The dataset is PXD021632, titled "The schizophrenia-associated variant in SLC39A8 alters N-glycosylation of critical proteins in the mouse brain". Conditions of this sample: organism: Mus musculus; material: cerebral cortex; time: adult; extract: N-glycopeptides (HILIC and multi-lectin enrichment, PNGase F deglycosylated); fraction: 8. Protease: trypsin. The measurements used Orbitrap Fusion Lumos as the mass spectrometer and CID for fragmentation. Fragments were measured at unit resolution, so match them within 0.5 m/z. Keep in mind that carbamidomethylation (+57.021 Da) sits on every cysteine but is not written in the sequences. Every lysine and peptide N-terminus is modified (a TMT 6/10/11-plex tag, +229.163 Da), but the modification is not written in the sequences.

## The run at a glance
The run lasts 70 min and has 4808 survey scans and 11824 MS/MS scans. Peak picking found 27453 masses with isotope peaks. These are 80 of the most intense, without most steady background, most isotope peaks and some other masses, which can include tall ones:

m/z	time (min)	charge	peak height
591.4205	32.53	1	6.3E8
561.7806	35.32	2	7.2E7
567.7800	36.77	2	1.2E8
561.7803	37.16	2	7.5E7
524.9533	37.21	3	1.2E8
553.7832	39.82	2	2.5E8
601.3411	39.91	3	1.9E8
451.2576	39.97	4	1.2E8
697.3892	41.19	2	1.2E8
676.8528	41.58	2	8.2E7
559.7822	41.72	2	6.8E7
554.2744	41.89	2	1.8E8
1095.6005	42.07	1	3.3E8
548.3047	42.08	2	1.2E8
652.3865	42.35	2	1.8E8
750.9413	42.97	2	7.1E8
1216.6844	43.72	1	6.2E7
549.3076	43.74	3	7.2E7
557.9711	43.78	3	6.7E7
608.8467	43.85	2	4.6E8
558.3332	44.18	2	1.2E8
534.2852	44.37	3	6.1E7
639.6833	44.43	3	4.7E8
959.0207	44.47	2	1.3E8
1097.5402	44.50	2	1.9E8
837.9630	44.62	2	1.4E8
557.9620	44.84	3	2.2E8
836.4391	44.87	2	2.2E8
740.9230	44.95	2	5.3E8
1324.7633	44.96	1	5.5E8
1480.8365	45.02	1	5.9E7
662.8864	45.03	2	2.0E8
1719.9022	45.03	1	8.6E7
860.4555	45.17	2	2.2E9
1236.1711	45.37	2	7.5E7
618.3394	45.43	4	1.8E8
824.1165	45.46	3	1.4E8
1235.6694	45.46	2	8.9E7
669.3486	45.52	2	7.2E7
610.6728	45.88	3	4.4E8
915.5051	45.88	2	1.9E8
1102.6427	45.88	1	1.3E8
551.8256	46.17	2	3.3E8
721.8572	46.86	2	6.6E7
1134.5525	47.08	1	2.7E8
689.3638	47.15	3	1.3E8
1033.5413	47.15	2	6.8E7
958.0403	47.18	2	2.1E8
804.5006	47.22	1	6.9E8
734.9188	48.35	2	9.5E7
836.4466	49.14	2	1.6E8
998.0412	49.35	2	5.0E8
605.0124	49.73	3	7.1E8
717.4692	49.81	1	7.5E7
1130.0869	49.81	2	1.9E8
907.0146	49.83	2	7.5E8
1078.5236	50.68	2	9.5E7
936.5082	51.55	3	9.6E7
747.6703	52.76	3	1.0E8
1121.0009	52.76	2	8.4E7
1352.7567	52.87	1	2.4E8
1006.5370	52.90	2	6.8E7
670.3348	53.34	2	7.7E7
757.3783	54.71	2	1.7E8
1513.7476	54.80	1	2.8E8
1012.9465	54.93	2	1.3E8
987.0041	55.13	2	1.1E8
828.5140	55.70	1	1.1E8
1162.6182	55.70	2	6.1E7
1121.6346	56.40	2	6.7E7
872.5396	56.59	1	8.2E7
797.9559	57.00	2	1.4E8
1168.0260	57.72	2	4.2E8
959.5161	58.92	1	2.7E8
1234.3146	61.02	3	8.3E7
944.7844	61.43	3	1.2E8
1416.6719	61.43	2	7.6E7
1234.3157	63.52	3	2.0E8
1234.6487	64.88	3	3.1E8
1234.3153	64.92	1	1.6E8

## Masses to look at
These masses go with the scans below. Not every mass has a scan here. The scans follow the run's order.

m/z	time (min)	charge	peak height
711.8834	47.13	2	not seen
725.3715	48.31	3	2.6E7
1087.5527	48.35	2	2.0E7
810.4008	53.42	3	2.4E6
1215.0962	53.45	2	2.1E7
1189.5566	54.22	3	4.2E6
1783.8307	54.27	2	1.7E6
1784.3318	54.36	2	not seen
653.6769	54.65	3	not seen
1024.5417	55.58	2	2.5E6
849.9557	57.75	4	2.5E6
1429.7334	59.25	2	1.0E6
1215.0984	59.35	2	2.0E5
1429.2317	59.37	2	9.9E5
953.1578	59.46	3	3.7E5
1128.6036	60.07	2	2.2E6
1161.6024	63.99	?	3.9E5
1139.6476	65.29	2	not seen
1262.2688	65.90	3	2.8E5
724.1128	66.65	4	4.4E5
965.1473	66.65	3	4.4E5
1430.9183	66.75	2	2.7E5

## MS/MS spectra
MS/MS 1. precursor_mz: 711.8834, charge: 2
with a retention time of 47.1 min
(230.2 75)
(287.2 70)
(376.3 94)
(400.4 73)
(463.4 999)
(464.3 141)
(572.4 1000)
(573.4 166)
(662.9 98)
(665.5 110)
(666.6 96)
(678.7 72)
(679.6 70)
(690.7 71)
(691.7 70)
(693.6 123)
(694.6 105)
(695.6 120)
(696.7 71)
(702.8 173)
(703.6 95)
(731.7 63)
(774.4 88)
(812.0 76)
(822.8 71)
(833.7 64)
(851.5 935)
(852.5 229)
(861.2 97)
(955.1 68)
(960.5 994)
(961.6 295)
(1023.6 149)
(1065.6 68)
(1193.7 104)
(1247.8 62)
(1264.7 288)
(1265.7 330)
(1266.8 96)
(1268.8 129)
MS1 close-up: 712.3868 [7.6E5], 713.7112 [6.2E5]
Fragment ions: 376.3 is y1 +K, 463.4 is y2 +S, 665.5 is y4 +SD, 851.5 is y5 +W, 1023.6 is y7 +GN[+0.9840], 287.2 is b1 +G, 400.4 is b2 +I, 572.4 is b4 +GN[+0.9840], 960.5 is b7 +WSD, 702.8 is precursor-18^2, 464.3 is y2 isotope, 573.4 is b4 isotope, 852.5 is y5 isotope, 961.6 is b7 isotope
Matches:
1. GIGN[+0.9840]WSDSK - very strong

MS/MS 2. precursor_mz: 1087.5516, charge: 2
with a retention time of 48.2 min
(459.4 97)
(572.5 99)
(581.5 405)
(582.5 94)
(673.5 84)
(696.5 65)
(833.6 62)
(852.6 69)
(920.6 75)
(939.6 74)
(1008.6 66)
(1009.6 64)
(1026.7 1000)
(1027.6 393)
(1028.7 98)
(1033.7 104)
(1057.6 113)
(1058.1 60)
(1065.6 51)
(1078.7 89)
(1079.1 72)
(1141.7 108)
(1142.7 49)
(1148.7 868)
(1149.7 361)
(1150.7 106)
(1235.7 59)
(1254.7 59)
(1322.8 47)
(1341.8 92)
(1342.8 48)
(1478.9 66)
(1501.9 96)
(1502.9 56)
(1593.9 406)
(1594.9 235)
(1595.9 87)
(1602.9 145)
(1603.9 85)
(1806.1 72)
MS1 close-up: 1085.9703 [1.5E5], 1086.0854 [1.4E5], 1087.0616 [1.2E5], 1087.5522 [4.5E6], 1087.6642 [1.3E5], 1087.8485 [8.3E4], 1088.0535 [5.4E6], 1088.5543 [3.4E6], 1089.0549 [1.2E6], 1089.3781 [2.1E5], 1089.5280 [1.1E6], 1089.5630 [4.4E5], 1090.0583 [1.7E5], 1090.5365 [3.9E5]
Fragment ions: 581.5 is y5, 696.5 is y6 +D, 852.6 is y8 +GV, 939.6 is y9 +S, 1026.7 is y10 +S, 1141.7 is y11 +N[+0.9840], 1254.7 is y12 +L, 1341.8 is y13 +S, 1501.9 is y14 +C, 1602.9 is y15 +T, 459.4 is b2 +TQ, 572.5 is b3 +L, 673.5 is b4 +T, 833.6 is b5 +C, 920.6 is b6 +S, 1033.7 is b7 +L, 1148.7 is b8 +N[+0.9840], 1235.7 is b9 +S, 1322.8 is b10 +S, 1478.9 is b12 +GV, 1593.9 is b13 +D, 1806.1 is b15 +IV, 1008.6 is y10-18, 1078.7 is precursor-18^2, 582.5 is y5 isotope, 1027.6 is y10 isotope, 1142.7 is y11 isotope, 1149.7 is b8 isotope, 1342.8 is y13 isotope, 1502.9 is y14 isotope, 1594.9 is b13 isotope, 1603.9 is y15 isotope
Matches:
1. TQLTCSLN[+0.9840]SSGVDIVGHR - very strong

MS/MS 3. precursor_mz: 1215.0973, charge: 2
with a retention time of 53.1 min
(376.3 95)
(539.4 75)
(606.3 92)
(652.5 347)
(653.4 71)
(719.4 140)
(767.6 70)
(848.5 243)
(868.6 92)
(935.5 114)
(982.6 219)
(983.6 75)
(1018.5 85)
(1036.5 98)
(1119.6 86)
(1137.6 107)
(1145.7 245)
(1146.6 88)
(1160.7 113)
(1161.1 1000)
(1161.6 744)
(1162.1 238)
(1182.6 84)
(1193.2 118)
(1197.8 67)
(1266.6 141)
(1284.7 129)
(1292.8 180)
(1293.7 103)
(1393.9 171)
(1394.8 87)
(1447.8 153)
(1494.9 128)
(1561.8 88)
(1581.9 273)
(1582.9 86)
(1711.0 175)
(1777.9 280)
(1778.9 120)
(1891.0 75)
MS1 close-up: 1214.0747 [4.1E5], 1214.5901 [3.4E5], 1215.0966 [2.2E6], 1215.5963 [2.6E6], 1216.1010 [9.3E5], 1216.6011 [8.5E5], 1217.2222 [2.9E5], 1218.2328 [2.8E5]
Fragment ions: 376.3 is y1 +K, 539.4 is y2 +Y, 652.5 is y3 +L, 767.6 is y4 +D, 868.6 is y5 +T, 982.6 is y6 +N, 1145.7 is y7 +Y, 1292.8 is y8 +F, 1393.9 is y9 +T, 1494.9 is y10 +T, 1581.9 is y11 +S, 1711.0 is y12 +E, 606.3 is b3 +N[+0.9840]CT, 719.4 is b4 +I, 848.5 is b5 +E, 935.5 is b6 +S, 1036.5 is b7 +T, 1137.6 is b8 +T, 1284.7 is b9 +F, 1447.8 is b10 +Y, 1561.8 is b11 +N, 1777.9 is b13 +TD, 1891.0 is b14 +L, 1018.5 is b7-18, 1119.6 is b8-18, 1266.6 is b9-18, 653.4 is y3 isotope, 983.6 is y6 isotope, 1146.6 is y7 isotope, 1293.7 is y8 isotope, 1394.8 is y9 isotope, 1582.9 is y11 isotope, 1778.9 is b13 isotope
Matches:
1. N[+0.9840]CTIESTTFYNTDLYK - very strong

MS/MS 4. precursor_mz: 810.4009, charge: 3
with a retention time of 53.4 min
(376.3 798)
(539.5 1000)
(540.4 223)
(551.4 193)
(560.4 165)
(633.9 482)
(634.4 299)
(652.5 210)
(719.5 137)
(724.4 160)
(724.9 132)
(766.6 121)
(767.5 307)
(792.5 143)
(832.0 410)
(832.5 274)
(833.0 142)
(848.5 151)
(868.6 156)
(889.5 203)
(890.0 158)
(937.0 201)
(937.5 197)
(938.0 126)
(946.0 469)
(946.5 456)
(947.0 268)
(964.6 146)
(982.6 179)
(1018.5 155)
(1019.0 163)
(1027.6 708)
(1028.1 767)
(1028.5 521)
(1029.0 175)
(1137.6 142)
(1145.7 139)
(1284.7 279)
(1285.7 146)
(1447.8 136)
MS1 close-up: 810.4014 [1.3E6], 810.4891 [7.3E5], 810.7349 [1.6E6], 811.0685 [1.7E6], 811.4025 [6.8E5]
Same neutral mass as scan 3, in a different charge state and at about the same time. Recurring here: that scan's b10, y1, y2, y3, y4, y5, y6 and y7.
Fragment ions: 376.3 is y1 +K, 539.5 is y2 +Y, 652.5 is y3 +L, 767.5 is y4 +D, 868.6 is y5 +T, 982.6 is y6 +N, 1145.7 is y7 +Y, 719.5 is b4, 848.5 is b5 +E, 1137.6 is b8 +STT, 1284.7 is b9 +F, 1447.8 is b10 +Y, 724.4 is b10^2, 832.0 is b12^2 +NT, 889.5 is b13^2 +D, 946.0 is b14^2 +L, 1027.6 is b15^2 +Y, 964.6 is y6-18, 560.4 is b8-18^2, 633.9 is b9-18^2, 937.0 is b14-18^2, 1018.5 is b7-18 or b15-18^2, 540.4 is y2 isotope, 1285.7 is b9 isotope
Matches:
1. N[+0.9840]CTIESTTFYNTDLYK - strong

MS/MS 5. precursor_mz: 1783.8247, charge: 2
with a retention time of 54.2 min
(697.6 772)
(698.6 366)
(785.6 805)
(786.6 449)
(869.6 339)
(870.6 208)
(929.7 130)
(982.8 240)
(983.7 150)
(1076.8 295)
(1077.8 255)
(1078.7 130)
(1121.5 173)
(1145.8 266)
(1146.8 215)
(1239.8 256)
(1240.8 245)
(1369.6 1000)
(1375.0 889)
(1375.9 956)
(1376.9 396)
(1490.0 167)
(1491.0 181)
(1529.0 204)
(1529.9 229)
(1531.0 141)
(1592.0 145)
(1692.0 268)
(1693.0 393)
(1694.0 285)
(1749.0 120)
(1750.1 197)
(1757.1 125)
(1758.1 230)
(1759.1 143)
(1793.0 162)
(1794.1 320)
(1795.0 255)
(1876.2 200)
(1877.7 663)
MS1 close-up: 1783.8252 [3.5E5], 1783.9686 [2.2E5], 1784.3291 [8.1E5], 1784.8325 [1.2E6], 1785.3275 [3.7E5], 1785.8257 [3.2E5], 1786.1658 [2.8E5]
Fragment ions: 697.6 is y4, 869.6 is y6 +GN[+0.9840], 982.8 is y7 +L, 1145.8 is y8 +Y, 1375.0 is y10 +TQ, 1490.0 is y11 +D, 1876.2 is y15, 785.6 is b5, 929.7 is b7 +SG, 1076.8 is b8 +F, 1239.8 is b9 +Y, 1529.0 is b11 +EC, 1692.0 is b12 +Y, 1793.0 is b13 +T, 1757.1 is y14-18, 1758.1 is y14-17, 698.6 is y4 isotope, 786.6 is b5 isotope, 870.6 is y6 isotope, 983.7 is y7 isotope, 1077.8 is b8 isotope, 1146.8 is y8 isotope, 1240.8 is b9 isotope, 1375.9 is y10 isotope, 1491.0 is y11 isotope, 1529.9 is b11 isotope, 1759.1 is y14-17 isotope
Matches:
1. LQAQDSGFYECYTPSTDTQYLGN[+0.9840]YSAK - strong

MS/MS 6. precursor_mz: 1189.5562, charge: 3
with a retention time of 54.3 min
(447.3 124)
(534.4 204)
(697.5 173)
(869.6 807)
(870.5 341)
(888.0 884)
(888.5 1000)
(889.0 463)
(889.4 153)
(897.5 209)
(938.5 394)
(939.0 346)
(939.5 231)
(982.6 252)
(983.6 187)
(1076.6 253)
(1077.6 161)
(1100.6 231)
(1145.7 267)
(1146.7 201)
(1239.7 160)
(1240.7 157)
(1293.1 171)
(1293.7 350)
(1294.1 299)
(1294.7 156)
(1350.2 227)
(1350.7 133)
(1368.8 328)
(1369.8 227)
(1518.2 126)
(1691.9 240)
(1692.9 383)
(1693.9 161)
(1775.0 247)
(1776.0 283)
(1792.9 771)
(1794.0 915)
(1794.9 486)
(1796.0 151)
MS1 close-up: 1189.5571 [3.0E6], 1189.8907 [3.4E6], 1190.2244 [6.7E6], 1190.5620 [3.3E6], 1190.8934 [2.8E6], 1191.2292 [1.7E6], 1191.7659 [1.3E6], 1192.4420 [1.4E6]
The same neutral mass as scan 5, in a different charge state and at about the same time. Shared peaks include scan 5's b8, b9, b12, b13, y4, y6, y7 and y8.
Fragment ions: 447.3 is y2 +AK, 534.4 is y3 +S, 697.5 is y4 +Y, 869.6 is y6 +GN[+0.9840], 982.6 is y7 +L, 1145.7 is y8 +Y, 1775.0 is y14, 888.0 is y14^2, 938.5 is y15^2 +T, 1076.6 is b8, 1239.7 is b9 +Y, 1368.8 is b10 +E, 1691.9 is b12 +CY, 1792.9 is b13 +T, 1293.1 is b20^2, 1350.7 is b10-18, 870.5 is y6 isotope, 983.6 is y7 isotope, 1077.6 is b8 isotope, 1146.7 is y8 isotope, 1240.7 is b9 isotope, 1369.8 is b10 isotope, 1776.0 is y14 isotope, 1794.0 is b13 isotope
Matches:
1. LQAQDSGFYECYTPSTDTQYLGN[+0.9840]YSAK - strong

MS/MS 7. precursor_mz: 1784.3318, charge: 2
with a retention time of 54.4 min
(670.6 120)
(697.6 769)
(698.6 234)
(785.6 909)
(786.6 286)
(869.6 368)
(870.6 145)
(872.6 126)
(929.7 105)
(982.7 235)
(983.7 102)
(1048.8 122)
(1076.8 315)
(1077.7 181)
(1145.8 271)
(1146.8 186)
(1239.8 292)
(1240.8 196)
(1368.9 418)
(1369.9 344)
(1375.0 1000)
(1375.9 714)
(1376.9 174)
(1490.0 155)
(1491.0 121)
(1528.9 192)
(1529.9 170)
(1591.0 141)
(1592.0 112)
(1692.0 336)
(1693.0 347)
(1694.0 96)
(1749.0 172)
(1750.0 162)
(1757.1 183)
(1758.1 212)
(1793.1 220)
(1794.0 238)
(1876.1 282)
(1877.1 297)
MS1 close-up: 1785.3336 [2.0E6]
Fragment ions: 697.6 is y4, 869.6 is y6 +GN[+0.9840], 982.7 is y7 +L, 1145.8 is y8 +Y, 1375.0 is y10 +TQ, 1490.0 is y11 +D, 1591.0 is y12 +T, 1876.1 is y15 +TPS, 670.6 is b4, 785.6 is b5 +D, 872.6 is b6 +S, 929.7 is b7 +G, 1076.8 is b8 +F, 1239.8 is b9 +Y, 1368.9 is b10 +E, 1528.9 is b11 +C, 1692.0 is b12 +Y, 1793.1 is b13 +T, 1757.1 is y14-18, 1048.8 is a8, 698.6 is y4 isotope, 786.6 is b5 isotope, 870.6 is y6 isotope, 983.7 is y7 isotope, 1077.7 is b8 isotope, 1146.8 is y8 isotope, 1240.8 is b9 isotope, 1369.9 is b10 isotope, 1375.9 is y10 isotope, 1491.0 is y11 isotope, 1529.9 is b11 isotope, 1592.0 is y12 isotope, 1693.0 is b12 isotope, 1794.0 is b13 isotope, 1877.1 is y15 isotope
Matches:
1. LQAQDSGFYECYTPSTDTQYLGN[+0.9840]YSAK at M+1 - strong

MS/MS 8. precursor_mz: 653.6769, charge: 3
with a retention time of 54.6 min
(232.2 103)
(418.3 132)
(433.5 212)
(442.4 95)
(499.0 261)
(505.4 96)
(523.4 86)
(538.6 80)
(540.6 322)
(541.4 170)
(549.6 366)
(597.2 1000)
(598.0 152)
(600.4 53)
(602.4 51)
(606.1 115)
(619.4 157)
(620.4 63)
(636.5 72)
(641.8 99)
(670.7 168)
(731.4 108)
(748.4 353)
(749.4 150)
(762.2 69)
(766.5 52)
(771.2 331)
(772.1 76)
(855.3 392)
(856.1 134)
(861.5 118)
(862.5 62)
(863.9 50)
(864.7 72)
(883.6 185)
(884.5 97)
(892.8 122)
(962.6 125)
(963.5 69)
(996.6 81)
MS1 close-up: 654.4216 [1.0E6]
Fragment ions: 232.2 is y2 +GR, 418.3 is y3 +W, 505.4 is y4 +S, 619.4 is y5 +N, 748.4 is y6 +E, 861.5 is y7 +L, 962.6 is y8 +T, 538.6 is y9^2 +I, 600.4 is b4, 883.6 is b7 +PSV, 442.4 is b7^2, 996.6 is b8 +I, 499.0 is b8^2, 549.6 is b9^2 +T, 606.1 is b10^2 +L, 670.7 is b11^2 +E, 771.2 is b13^2 +NS, 892.8 is b15^2 +WG, 602.4 is y5-17, 731.4 is y6-17, 766.5 is b6-18, 540.6 is b9-18^2, 597.2 is b10-18^2, 762.2 is b13-18^2, 855.3 is b14-18^2, 620.4 is y5 isotope, 749.4 is y6 isotope, 862.5 is y7 isotope, 884.5 is b7 isotope, 963.5 is y8 isotope
Matches:
1. SAPDPSVITLENSWGR at M+1 - very strong

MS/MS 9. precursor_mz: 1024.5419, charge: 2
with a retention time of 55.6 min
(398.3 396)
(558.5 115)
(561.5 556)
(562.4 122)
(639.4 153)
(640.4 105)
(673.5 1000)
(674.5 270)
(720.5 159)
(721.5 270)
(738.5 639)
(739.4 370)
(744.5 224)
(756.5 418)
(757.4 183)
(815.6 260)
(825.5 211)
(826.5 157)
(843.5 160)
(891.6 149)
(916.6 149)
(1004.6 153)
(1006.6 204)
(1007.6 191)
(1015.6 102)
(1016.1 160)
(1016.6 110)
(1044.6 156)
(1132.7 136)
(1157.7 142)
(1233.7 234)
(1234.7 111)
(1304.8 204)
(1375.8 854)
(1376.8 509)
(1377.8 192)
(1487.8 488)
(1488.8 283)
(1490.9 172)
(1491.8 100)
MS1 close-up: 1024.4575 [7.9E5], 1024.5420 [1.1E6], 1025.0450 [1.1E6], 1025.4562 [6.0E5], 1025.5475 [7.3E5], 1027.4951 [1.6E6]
Fragment ions: 561.5 is y5, 891.6 is y8 +NTN[+0.9840], 1004.6 is y9 +L, 1132.7 is y10 +Q, 1233.7 is y11 +T, 1304.8 is y12 +A, 1375.8 is y13 +A, 1490.9 is y14 +D, 558.5 is b3 +SLQ, 673.5 is b4 +D, 744.5 is b5 +A, 815.6 is b6 +A, 916.6 is b7 +T, 1044.6 is b8 +Q, 1157.7 is b9 +L, 1487.8 is b12 +NTN[+0.9840], 1015.6 is precursor-18^2, 562.4 is y5 isotope, 674.5 is b4 isotope, 1234.7 is y11 isotope, 1376.8 is y13 isotope, 1488.8 is b12 isotope, 1491.8 is y14 isotope
Matches:
1. SLQDAATQLNTN[+0.9840]LSSVR - very strong

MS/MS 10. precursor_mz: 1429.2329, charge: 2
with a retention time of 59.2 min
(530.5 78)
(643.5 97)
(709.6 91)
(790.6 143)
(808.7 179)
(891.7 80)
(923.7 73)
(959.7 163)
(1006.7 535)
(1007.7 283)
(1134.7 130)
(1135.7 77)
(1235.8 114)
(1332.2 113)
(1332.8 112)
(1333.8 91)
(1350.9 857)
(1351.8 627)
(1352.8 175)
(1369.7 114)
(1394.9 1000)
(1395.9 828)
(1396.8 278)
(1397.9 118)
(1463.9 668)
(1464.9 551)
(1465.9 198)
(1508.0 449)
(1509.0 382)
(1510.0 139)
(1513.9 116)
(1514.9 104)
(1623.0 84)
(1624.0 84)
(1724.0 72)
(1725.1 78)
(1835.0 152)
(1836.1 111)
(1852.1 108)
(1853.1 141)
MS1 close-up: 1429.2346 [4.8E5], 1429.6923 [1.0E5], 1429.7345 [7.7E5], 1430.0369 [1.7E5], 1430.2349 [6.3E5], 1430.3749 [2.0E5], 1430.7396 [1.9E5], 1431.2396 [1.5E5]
Fragment ions: 709.6 is y4, 808.7 is y5 +V, 923.7 is y6 +D, 1394.9 is y10, 1508.0 is y11 +I, 1623.0 is y12 +D, 1724.0 is y13 +T, 1852.1 is y14 +Q, 530.5 is b3 +ATQ, 643.5 is b4 +L, 790.6 is b5 +F, 891.7 is b6 +T, 1006.7 is b7 +N[+0.9840], 1134.7 is b8 +Q, 1235.8 is b9 +T, 1350.9 is b10 +D, 1463.9 is b11 +I, 1835.0 is y14-17, 1332.8 is b10-18, 1007.7 is b7 isotope, 1135.7 is b8 isotope, 1351.8 is b10 isotope, 1395.9 is y10 isotope, 1464.9 is b11 isotope, 1509.0 is y11 isotope, 1624.0 is y12 isotope, 1725.1 is y13 isotope, 1836.1 is y14-17 isotope, 1853.1 is y14 isotope
Matches:
1. ATQLFTN[+0.9840]QTDIPNMEDVYAVK - strong

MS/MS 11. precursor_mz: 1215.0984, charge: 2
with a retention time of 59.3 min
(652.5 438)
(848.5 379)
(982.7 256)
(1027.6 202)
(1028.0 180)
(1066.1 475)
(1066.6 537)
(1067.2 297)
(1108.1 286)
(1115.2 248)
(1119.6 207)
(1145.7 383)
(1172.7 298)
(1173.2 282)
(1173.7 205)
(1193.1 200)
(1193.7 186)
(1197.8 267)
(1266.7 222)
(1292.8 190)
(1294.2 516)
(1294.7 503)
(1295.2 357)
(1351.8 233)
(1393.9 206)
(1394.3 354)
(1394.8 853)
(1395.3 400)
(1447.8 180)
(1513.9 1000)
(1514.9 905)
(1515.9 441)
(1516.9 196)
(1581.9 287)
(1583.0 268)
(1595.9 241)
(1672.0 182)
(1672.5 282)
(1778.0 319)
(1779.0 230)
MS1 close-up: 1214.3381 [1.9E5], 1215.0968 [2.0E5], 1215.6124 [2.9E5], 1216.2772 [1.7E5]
Same neutral mass as scan 4, in a different charge state, but 6 min later. Shared peaks include that scan's b5, b10, y3, y6 and y7.
Fragment ions: 652.5 is y3 +LYK, 982.7 is y6 +NTD, 1145.7 is y7 +Y, 1292.8 is y8 +F, 1393.9 is y9 +T, 1581.9 is y11 +ST, 848.5 is b5, 1447.8 is b10, 1778.0 is b13 +NTD, 1119.6 is b8-18, 1266.7 is b9-18, 1583.0 is y11 isotope, 1779.0 is b13 isotope
Matches:
1. N[+0.9840]CTIESTTFYNTDLYK - moderate

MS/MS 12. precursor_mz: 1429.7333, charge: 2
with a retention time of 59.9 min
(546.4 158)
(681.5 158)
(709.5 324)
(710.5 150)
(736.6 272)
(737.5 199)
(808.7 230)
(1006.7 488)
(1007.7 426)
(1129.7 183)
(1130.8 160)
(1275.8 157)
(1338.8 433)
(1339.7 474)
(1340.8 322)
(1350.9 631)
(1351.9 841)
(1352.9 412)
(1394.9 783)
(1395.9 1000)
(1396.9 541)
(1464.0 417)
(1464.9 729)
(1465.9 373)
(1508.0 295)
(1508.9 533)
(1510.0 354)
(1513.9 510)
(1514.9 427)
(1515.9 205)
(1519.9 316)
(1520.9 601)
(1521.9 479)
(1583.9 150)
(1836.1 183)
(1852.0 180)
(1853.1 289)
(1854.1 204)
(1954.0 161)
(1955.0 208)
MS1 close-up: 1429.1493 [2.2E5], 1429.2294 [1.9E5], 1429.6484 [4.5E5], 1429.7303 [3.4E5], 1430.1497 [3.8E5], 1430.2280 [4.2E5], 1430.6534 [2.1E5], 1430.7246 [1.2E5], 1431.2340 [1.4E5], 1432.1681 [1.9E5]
Fragment ions: 546.4 is y3 +AVK, 709.5 is y4 +Y, 808.7 is y5 +V, 1394.9 is y10, 1508.0 is y11 +I, 1852.0 is y14 +QTD, 1006.7 is b7, 1350.9 is b10 +QTD, 1464.0 is b11 +I, 710.5 is y4 isotope
Matches:
1. ATQLFTN[+0.9840]QTDIPNMEDVYAVK at M+1 - moderate

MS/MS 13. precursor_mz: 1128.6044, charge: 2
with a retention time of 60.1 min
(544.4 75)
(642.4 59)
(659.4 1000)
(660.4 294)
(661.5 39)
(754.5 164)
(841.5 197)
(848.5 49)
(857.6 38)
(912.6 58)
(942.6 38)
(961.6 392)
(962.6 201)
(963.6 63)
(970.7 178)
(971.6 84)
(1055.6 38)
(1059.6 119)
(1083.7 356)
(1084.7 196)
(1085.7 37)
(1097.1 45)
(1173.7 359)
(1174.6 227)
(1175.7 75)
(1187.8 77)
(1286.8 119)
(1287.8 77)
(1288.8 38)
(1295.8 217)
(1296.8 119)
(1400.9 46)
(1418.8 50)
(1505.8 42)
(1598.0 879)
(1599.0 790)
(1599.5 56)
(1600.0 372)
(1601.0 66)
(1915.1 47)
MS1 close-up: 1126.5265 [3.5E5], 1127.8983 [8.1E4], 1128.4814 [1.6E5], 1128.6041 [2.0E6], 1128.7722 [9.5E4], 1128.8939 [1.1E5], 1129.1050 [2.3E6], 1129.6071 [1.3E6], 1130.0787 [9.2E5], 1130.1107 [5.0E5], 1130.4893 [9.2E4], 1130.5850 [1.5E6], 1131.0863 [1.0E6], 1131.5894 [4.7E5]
Fragment ions: 848.5 is y7, 961.6 is y8 +I, 1173.7 is y10 +PN[+0.9840], 1286.8 is y11 +L, 1598.0 is y14 +PTL, 544.4 is b3 +INS, 659.4 is b4 +D, 857.6 is b6 +PT, 970.7 is b7 +L, 1083.7 is b8 +L, 1295.8 is b10 +PN[+0.9840], 1059.6 is y9-17, 642.4 is b4-17, 942.6 is a7, 1055.6 is a8, 660.4 is b4 isotope, 962.6 is y8 isotope, 971.6 is b7 isotope, 1084.7 is b8 isotope, 1174.6 is y10 isotope, 1287.8 is y11 isotope, 1296.8 is b10 isotope, 1599.0 is y14 isotope
Matches:
1. INSDPTLLPN[+0.9840]ITLGCEIR - strong

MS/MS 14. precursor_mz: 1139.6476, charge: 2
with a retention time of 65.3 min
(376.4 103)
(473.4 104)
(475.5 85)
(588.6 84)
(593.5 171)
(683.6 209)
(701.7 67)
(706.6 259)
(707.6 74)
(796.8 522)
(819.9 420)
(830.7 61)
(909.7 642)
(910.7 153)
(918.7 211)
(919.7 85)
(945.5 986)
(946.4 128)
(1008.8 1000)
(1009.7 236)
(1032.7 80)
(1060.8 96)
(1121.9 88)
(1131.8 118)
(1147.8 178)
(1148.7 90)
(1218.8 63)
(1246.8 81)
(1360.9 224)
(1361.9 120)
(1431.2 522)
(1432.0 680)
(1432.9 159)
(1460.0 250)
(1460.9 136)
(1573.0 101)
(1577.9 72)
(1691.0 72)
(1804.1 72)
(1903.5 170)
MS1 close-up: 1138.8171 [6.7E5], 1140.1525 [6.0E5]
Fragment ions: 376.4 is y1 +K, 475.5 is y2 +V, 588.6 is y3 +L, 701.7 is y4 +L, 830.7 is y5 +E, 1060.8 is y7 +TE, 1131.8 is y8 +A, 1246.8 is y9 +N[+0.9840], 1360.9 is y10 +N, 1460.0 is y11 +V, 1573.0 is y12 +I, 593.5 is b3 +FSE, 706.6 is b4 +L, 918.7 is b6 +IV, 1032.7 is b7 +N, 1147.8 is b8 +N[+0.9840], 1218.8 is b9 +A, 1577.9 is b12 +TEE, 1691.0 is b13 +L, 1804.1 is b14 +L, 683.6 is y4-18, 1432.0 is b11-17, 707.6 is b4 isotope, 919.7 is b6 isotope, 1148.7 is b8 isotope, 1361.9 is y10 isotope, 1432.9 is b11-17 isotope, 1460.9 is y11 isotope
Matches:
1. FSELIVNN[+0.9840]ATEELLVK - very strong

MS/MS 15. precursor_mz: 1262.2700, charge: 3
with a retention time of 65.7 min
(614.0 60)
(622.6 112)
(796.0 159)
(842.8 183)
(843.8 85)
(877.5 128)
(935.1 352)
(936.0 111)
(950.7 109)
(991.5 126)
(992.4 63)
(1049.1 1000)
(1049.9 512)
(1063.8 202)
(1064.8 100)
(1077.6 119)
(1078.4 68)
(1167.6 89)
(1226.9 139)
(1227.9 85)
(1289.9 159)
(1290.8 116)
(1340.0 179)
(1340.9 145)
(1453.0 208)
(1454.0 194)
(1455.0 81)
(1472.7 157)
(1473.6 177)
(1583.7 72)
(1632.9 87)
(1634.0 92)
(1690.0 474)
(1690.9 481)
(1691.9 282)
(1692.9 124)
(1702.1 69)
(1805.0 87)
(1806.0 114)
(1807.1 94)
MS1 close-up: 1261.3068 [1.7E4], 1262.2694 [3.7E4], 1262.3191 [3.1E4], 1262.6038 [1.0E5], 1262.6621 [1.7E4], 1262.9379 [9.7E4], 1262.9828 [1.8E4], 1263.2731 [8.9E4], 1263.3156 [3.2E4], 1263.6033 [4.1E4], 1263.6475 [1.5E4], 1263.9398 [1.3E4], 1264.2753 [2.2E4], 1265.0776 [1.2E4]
Fragment ions: 842.8 is y7, 1289.9 is y11, 622.6 is b3 +YNN[+0.9840], 877.5 is b12^2, 935.1 is b13^2 +D, 1049.1 is b15^2 +ID, 1077.6 is b16^2 +G, 1806.0 is b29^2, 843.8 is y7 isotope, 1290.8 is y11 isotope
Matches:
1. YNN[+0.9840]N[+0.9840]TLLYILHYDIDGPMNCTADTEINPLR - very weak
2. YN[+0.9840]NN[+0.9840]TLLYILHYDIDGPMNCTADTEINPLR - very weak
3. YN[+0.9840]N[+0.9840]NTLLYILHYDIDGPMNCTADTEINPLR - very weak
The doubt is over which residue is modified.

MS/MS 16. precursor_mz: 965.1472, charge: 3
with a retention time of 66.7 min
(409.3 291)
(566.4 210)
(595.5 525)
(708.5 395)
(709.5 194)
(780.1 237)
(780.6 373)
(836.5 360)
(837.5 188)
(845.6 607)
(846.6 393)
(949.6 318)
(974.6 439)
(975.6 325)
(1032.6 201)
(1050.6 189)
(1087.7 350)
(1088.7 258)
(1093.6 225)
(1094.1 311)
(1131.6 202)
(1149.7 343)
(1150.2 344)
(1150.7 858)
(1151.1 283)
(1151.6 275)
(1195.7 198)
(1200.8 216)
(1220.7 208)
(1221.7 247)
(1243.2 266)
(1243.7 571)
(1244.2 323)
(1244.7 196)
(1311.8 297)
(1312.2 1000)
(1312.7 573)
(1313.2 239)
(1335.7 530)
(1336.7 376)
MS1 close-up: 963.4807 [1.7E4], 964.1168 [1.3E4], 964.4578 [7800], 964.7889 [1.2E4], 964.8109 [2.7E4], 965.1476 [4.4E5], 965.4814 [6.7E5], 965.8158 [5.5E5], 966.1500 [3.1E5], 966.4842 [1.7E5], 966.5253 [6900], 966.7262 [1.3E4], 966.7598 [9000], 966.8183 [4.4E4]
Fragment ions: 409.3 is y3 +HPR, 595.5 is y4 +W, 708.5 is y5 +I, 845.6 is y6 +H, 974.6 is y7 +E, 1087.7 is y8 +L, 1200.8 is y9 +L, 780.1 is y13^2, 836.5 is b5, 949.6 is b6 +I, 1050.6 is b7 +T, 1149.7 is b8 +V, 1220.7 is b9 +A, 1335.7 is b10 +N[+0.9840], 1093.6 is b18^2, 1150.2 is b19^2 +I, 1243.2 is b20^2 +W, 1032.6 is b7-18, 1131.6 is b8-18, 1311.8 is b21^2 or y10-18, 709.5 is y5 isotope, 846.6 is y6 isotope, 975.6 is y7 isotope, 1088.7 is y8 isotope, 1336.7 is b10 isotope
Matches:
1. CN[+0.9840]TTEITVAN[+0.9840]GTAELLEHIWHPR - strong

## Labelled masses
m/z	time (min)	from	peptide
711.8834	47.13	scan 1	GIGN[+0.9840]WSDSK
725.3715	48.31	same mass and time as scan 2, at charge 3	TQLTCSLN[+0.9840]SSGVDIVGHR
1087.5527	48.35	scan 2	TQLTCSLN[+0.9840]SSGVDIVGHR
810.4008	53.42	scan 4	N[+0.9840]CTIESTTFYNTDLYK
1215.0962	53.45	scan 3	N[+0.9840]CTIESTTFYNTDLYK
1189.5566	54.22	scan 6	LQAQDSGFYECYTPSTDTQYLGN[+0.9840]YSAK
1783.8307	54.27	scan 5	LQAQDSGFYECYTPSTDTQYLGN[+0.9840]YSAK
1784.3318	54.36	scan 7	LQAQDSGFYECYTPSTDTQYLGN[+0.9840]YSAK at M+1
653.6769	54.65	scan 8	SAPDPSVITLENSWGR at M+1
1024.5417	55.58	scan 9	SLQDAATQLNTN[+0.9840]LSSVR
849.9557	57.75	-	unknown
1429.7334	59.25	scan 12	ATQLFTN[+0.9840]QTDIPNMEDVYAVK at M+1 (uncertain)
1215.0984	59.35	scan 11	N[+0.9840]CTIESTTFYNTDLYK (uncertain)
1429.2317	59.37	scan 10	ATQLFTN[+0.9840]QTDIPNMEDVYAVK
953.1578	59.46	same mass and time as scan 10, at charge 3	ATQLFTN[+0.9840]QTDIPNMEDVYAVK
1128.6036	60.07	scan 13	INSDPTLLPN[+0.9840]ITLGCEIR
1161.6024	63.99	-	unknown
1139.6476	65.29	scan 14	FSELIVNN[+0.9840]ATEELLVK
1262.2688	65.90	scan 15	YNN[+0.9840]N[+0.9840]TLLYILHYDIDGPMNCTADTEINPLR (only a guess)
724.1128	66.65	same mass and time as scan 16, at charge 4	CN[+0.9840]TTEITVAN[+0.9840]GTAELLEHIWHPR
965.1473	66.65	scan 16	CN[+0.9840]TTEITVAN[+0.9840]GTAELLEHIWHPR
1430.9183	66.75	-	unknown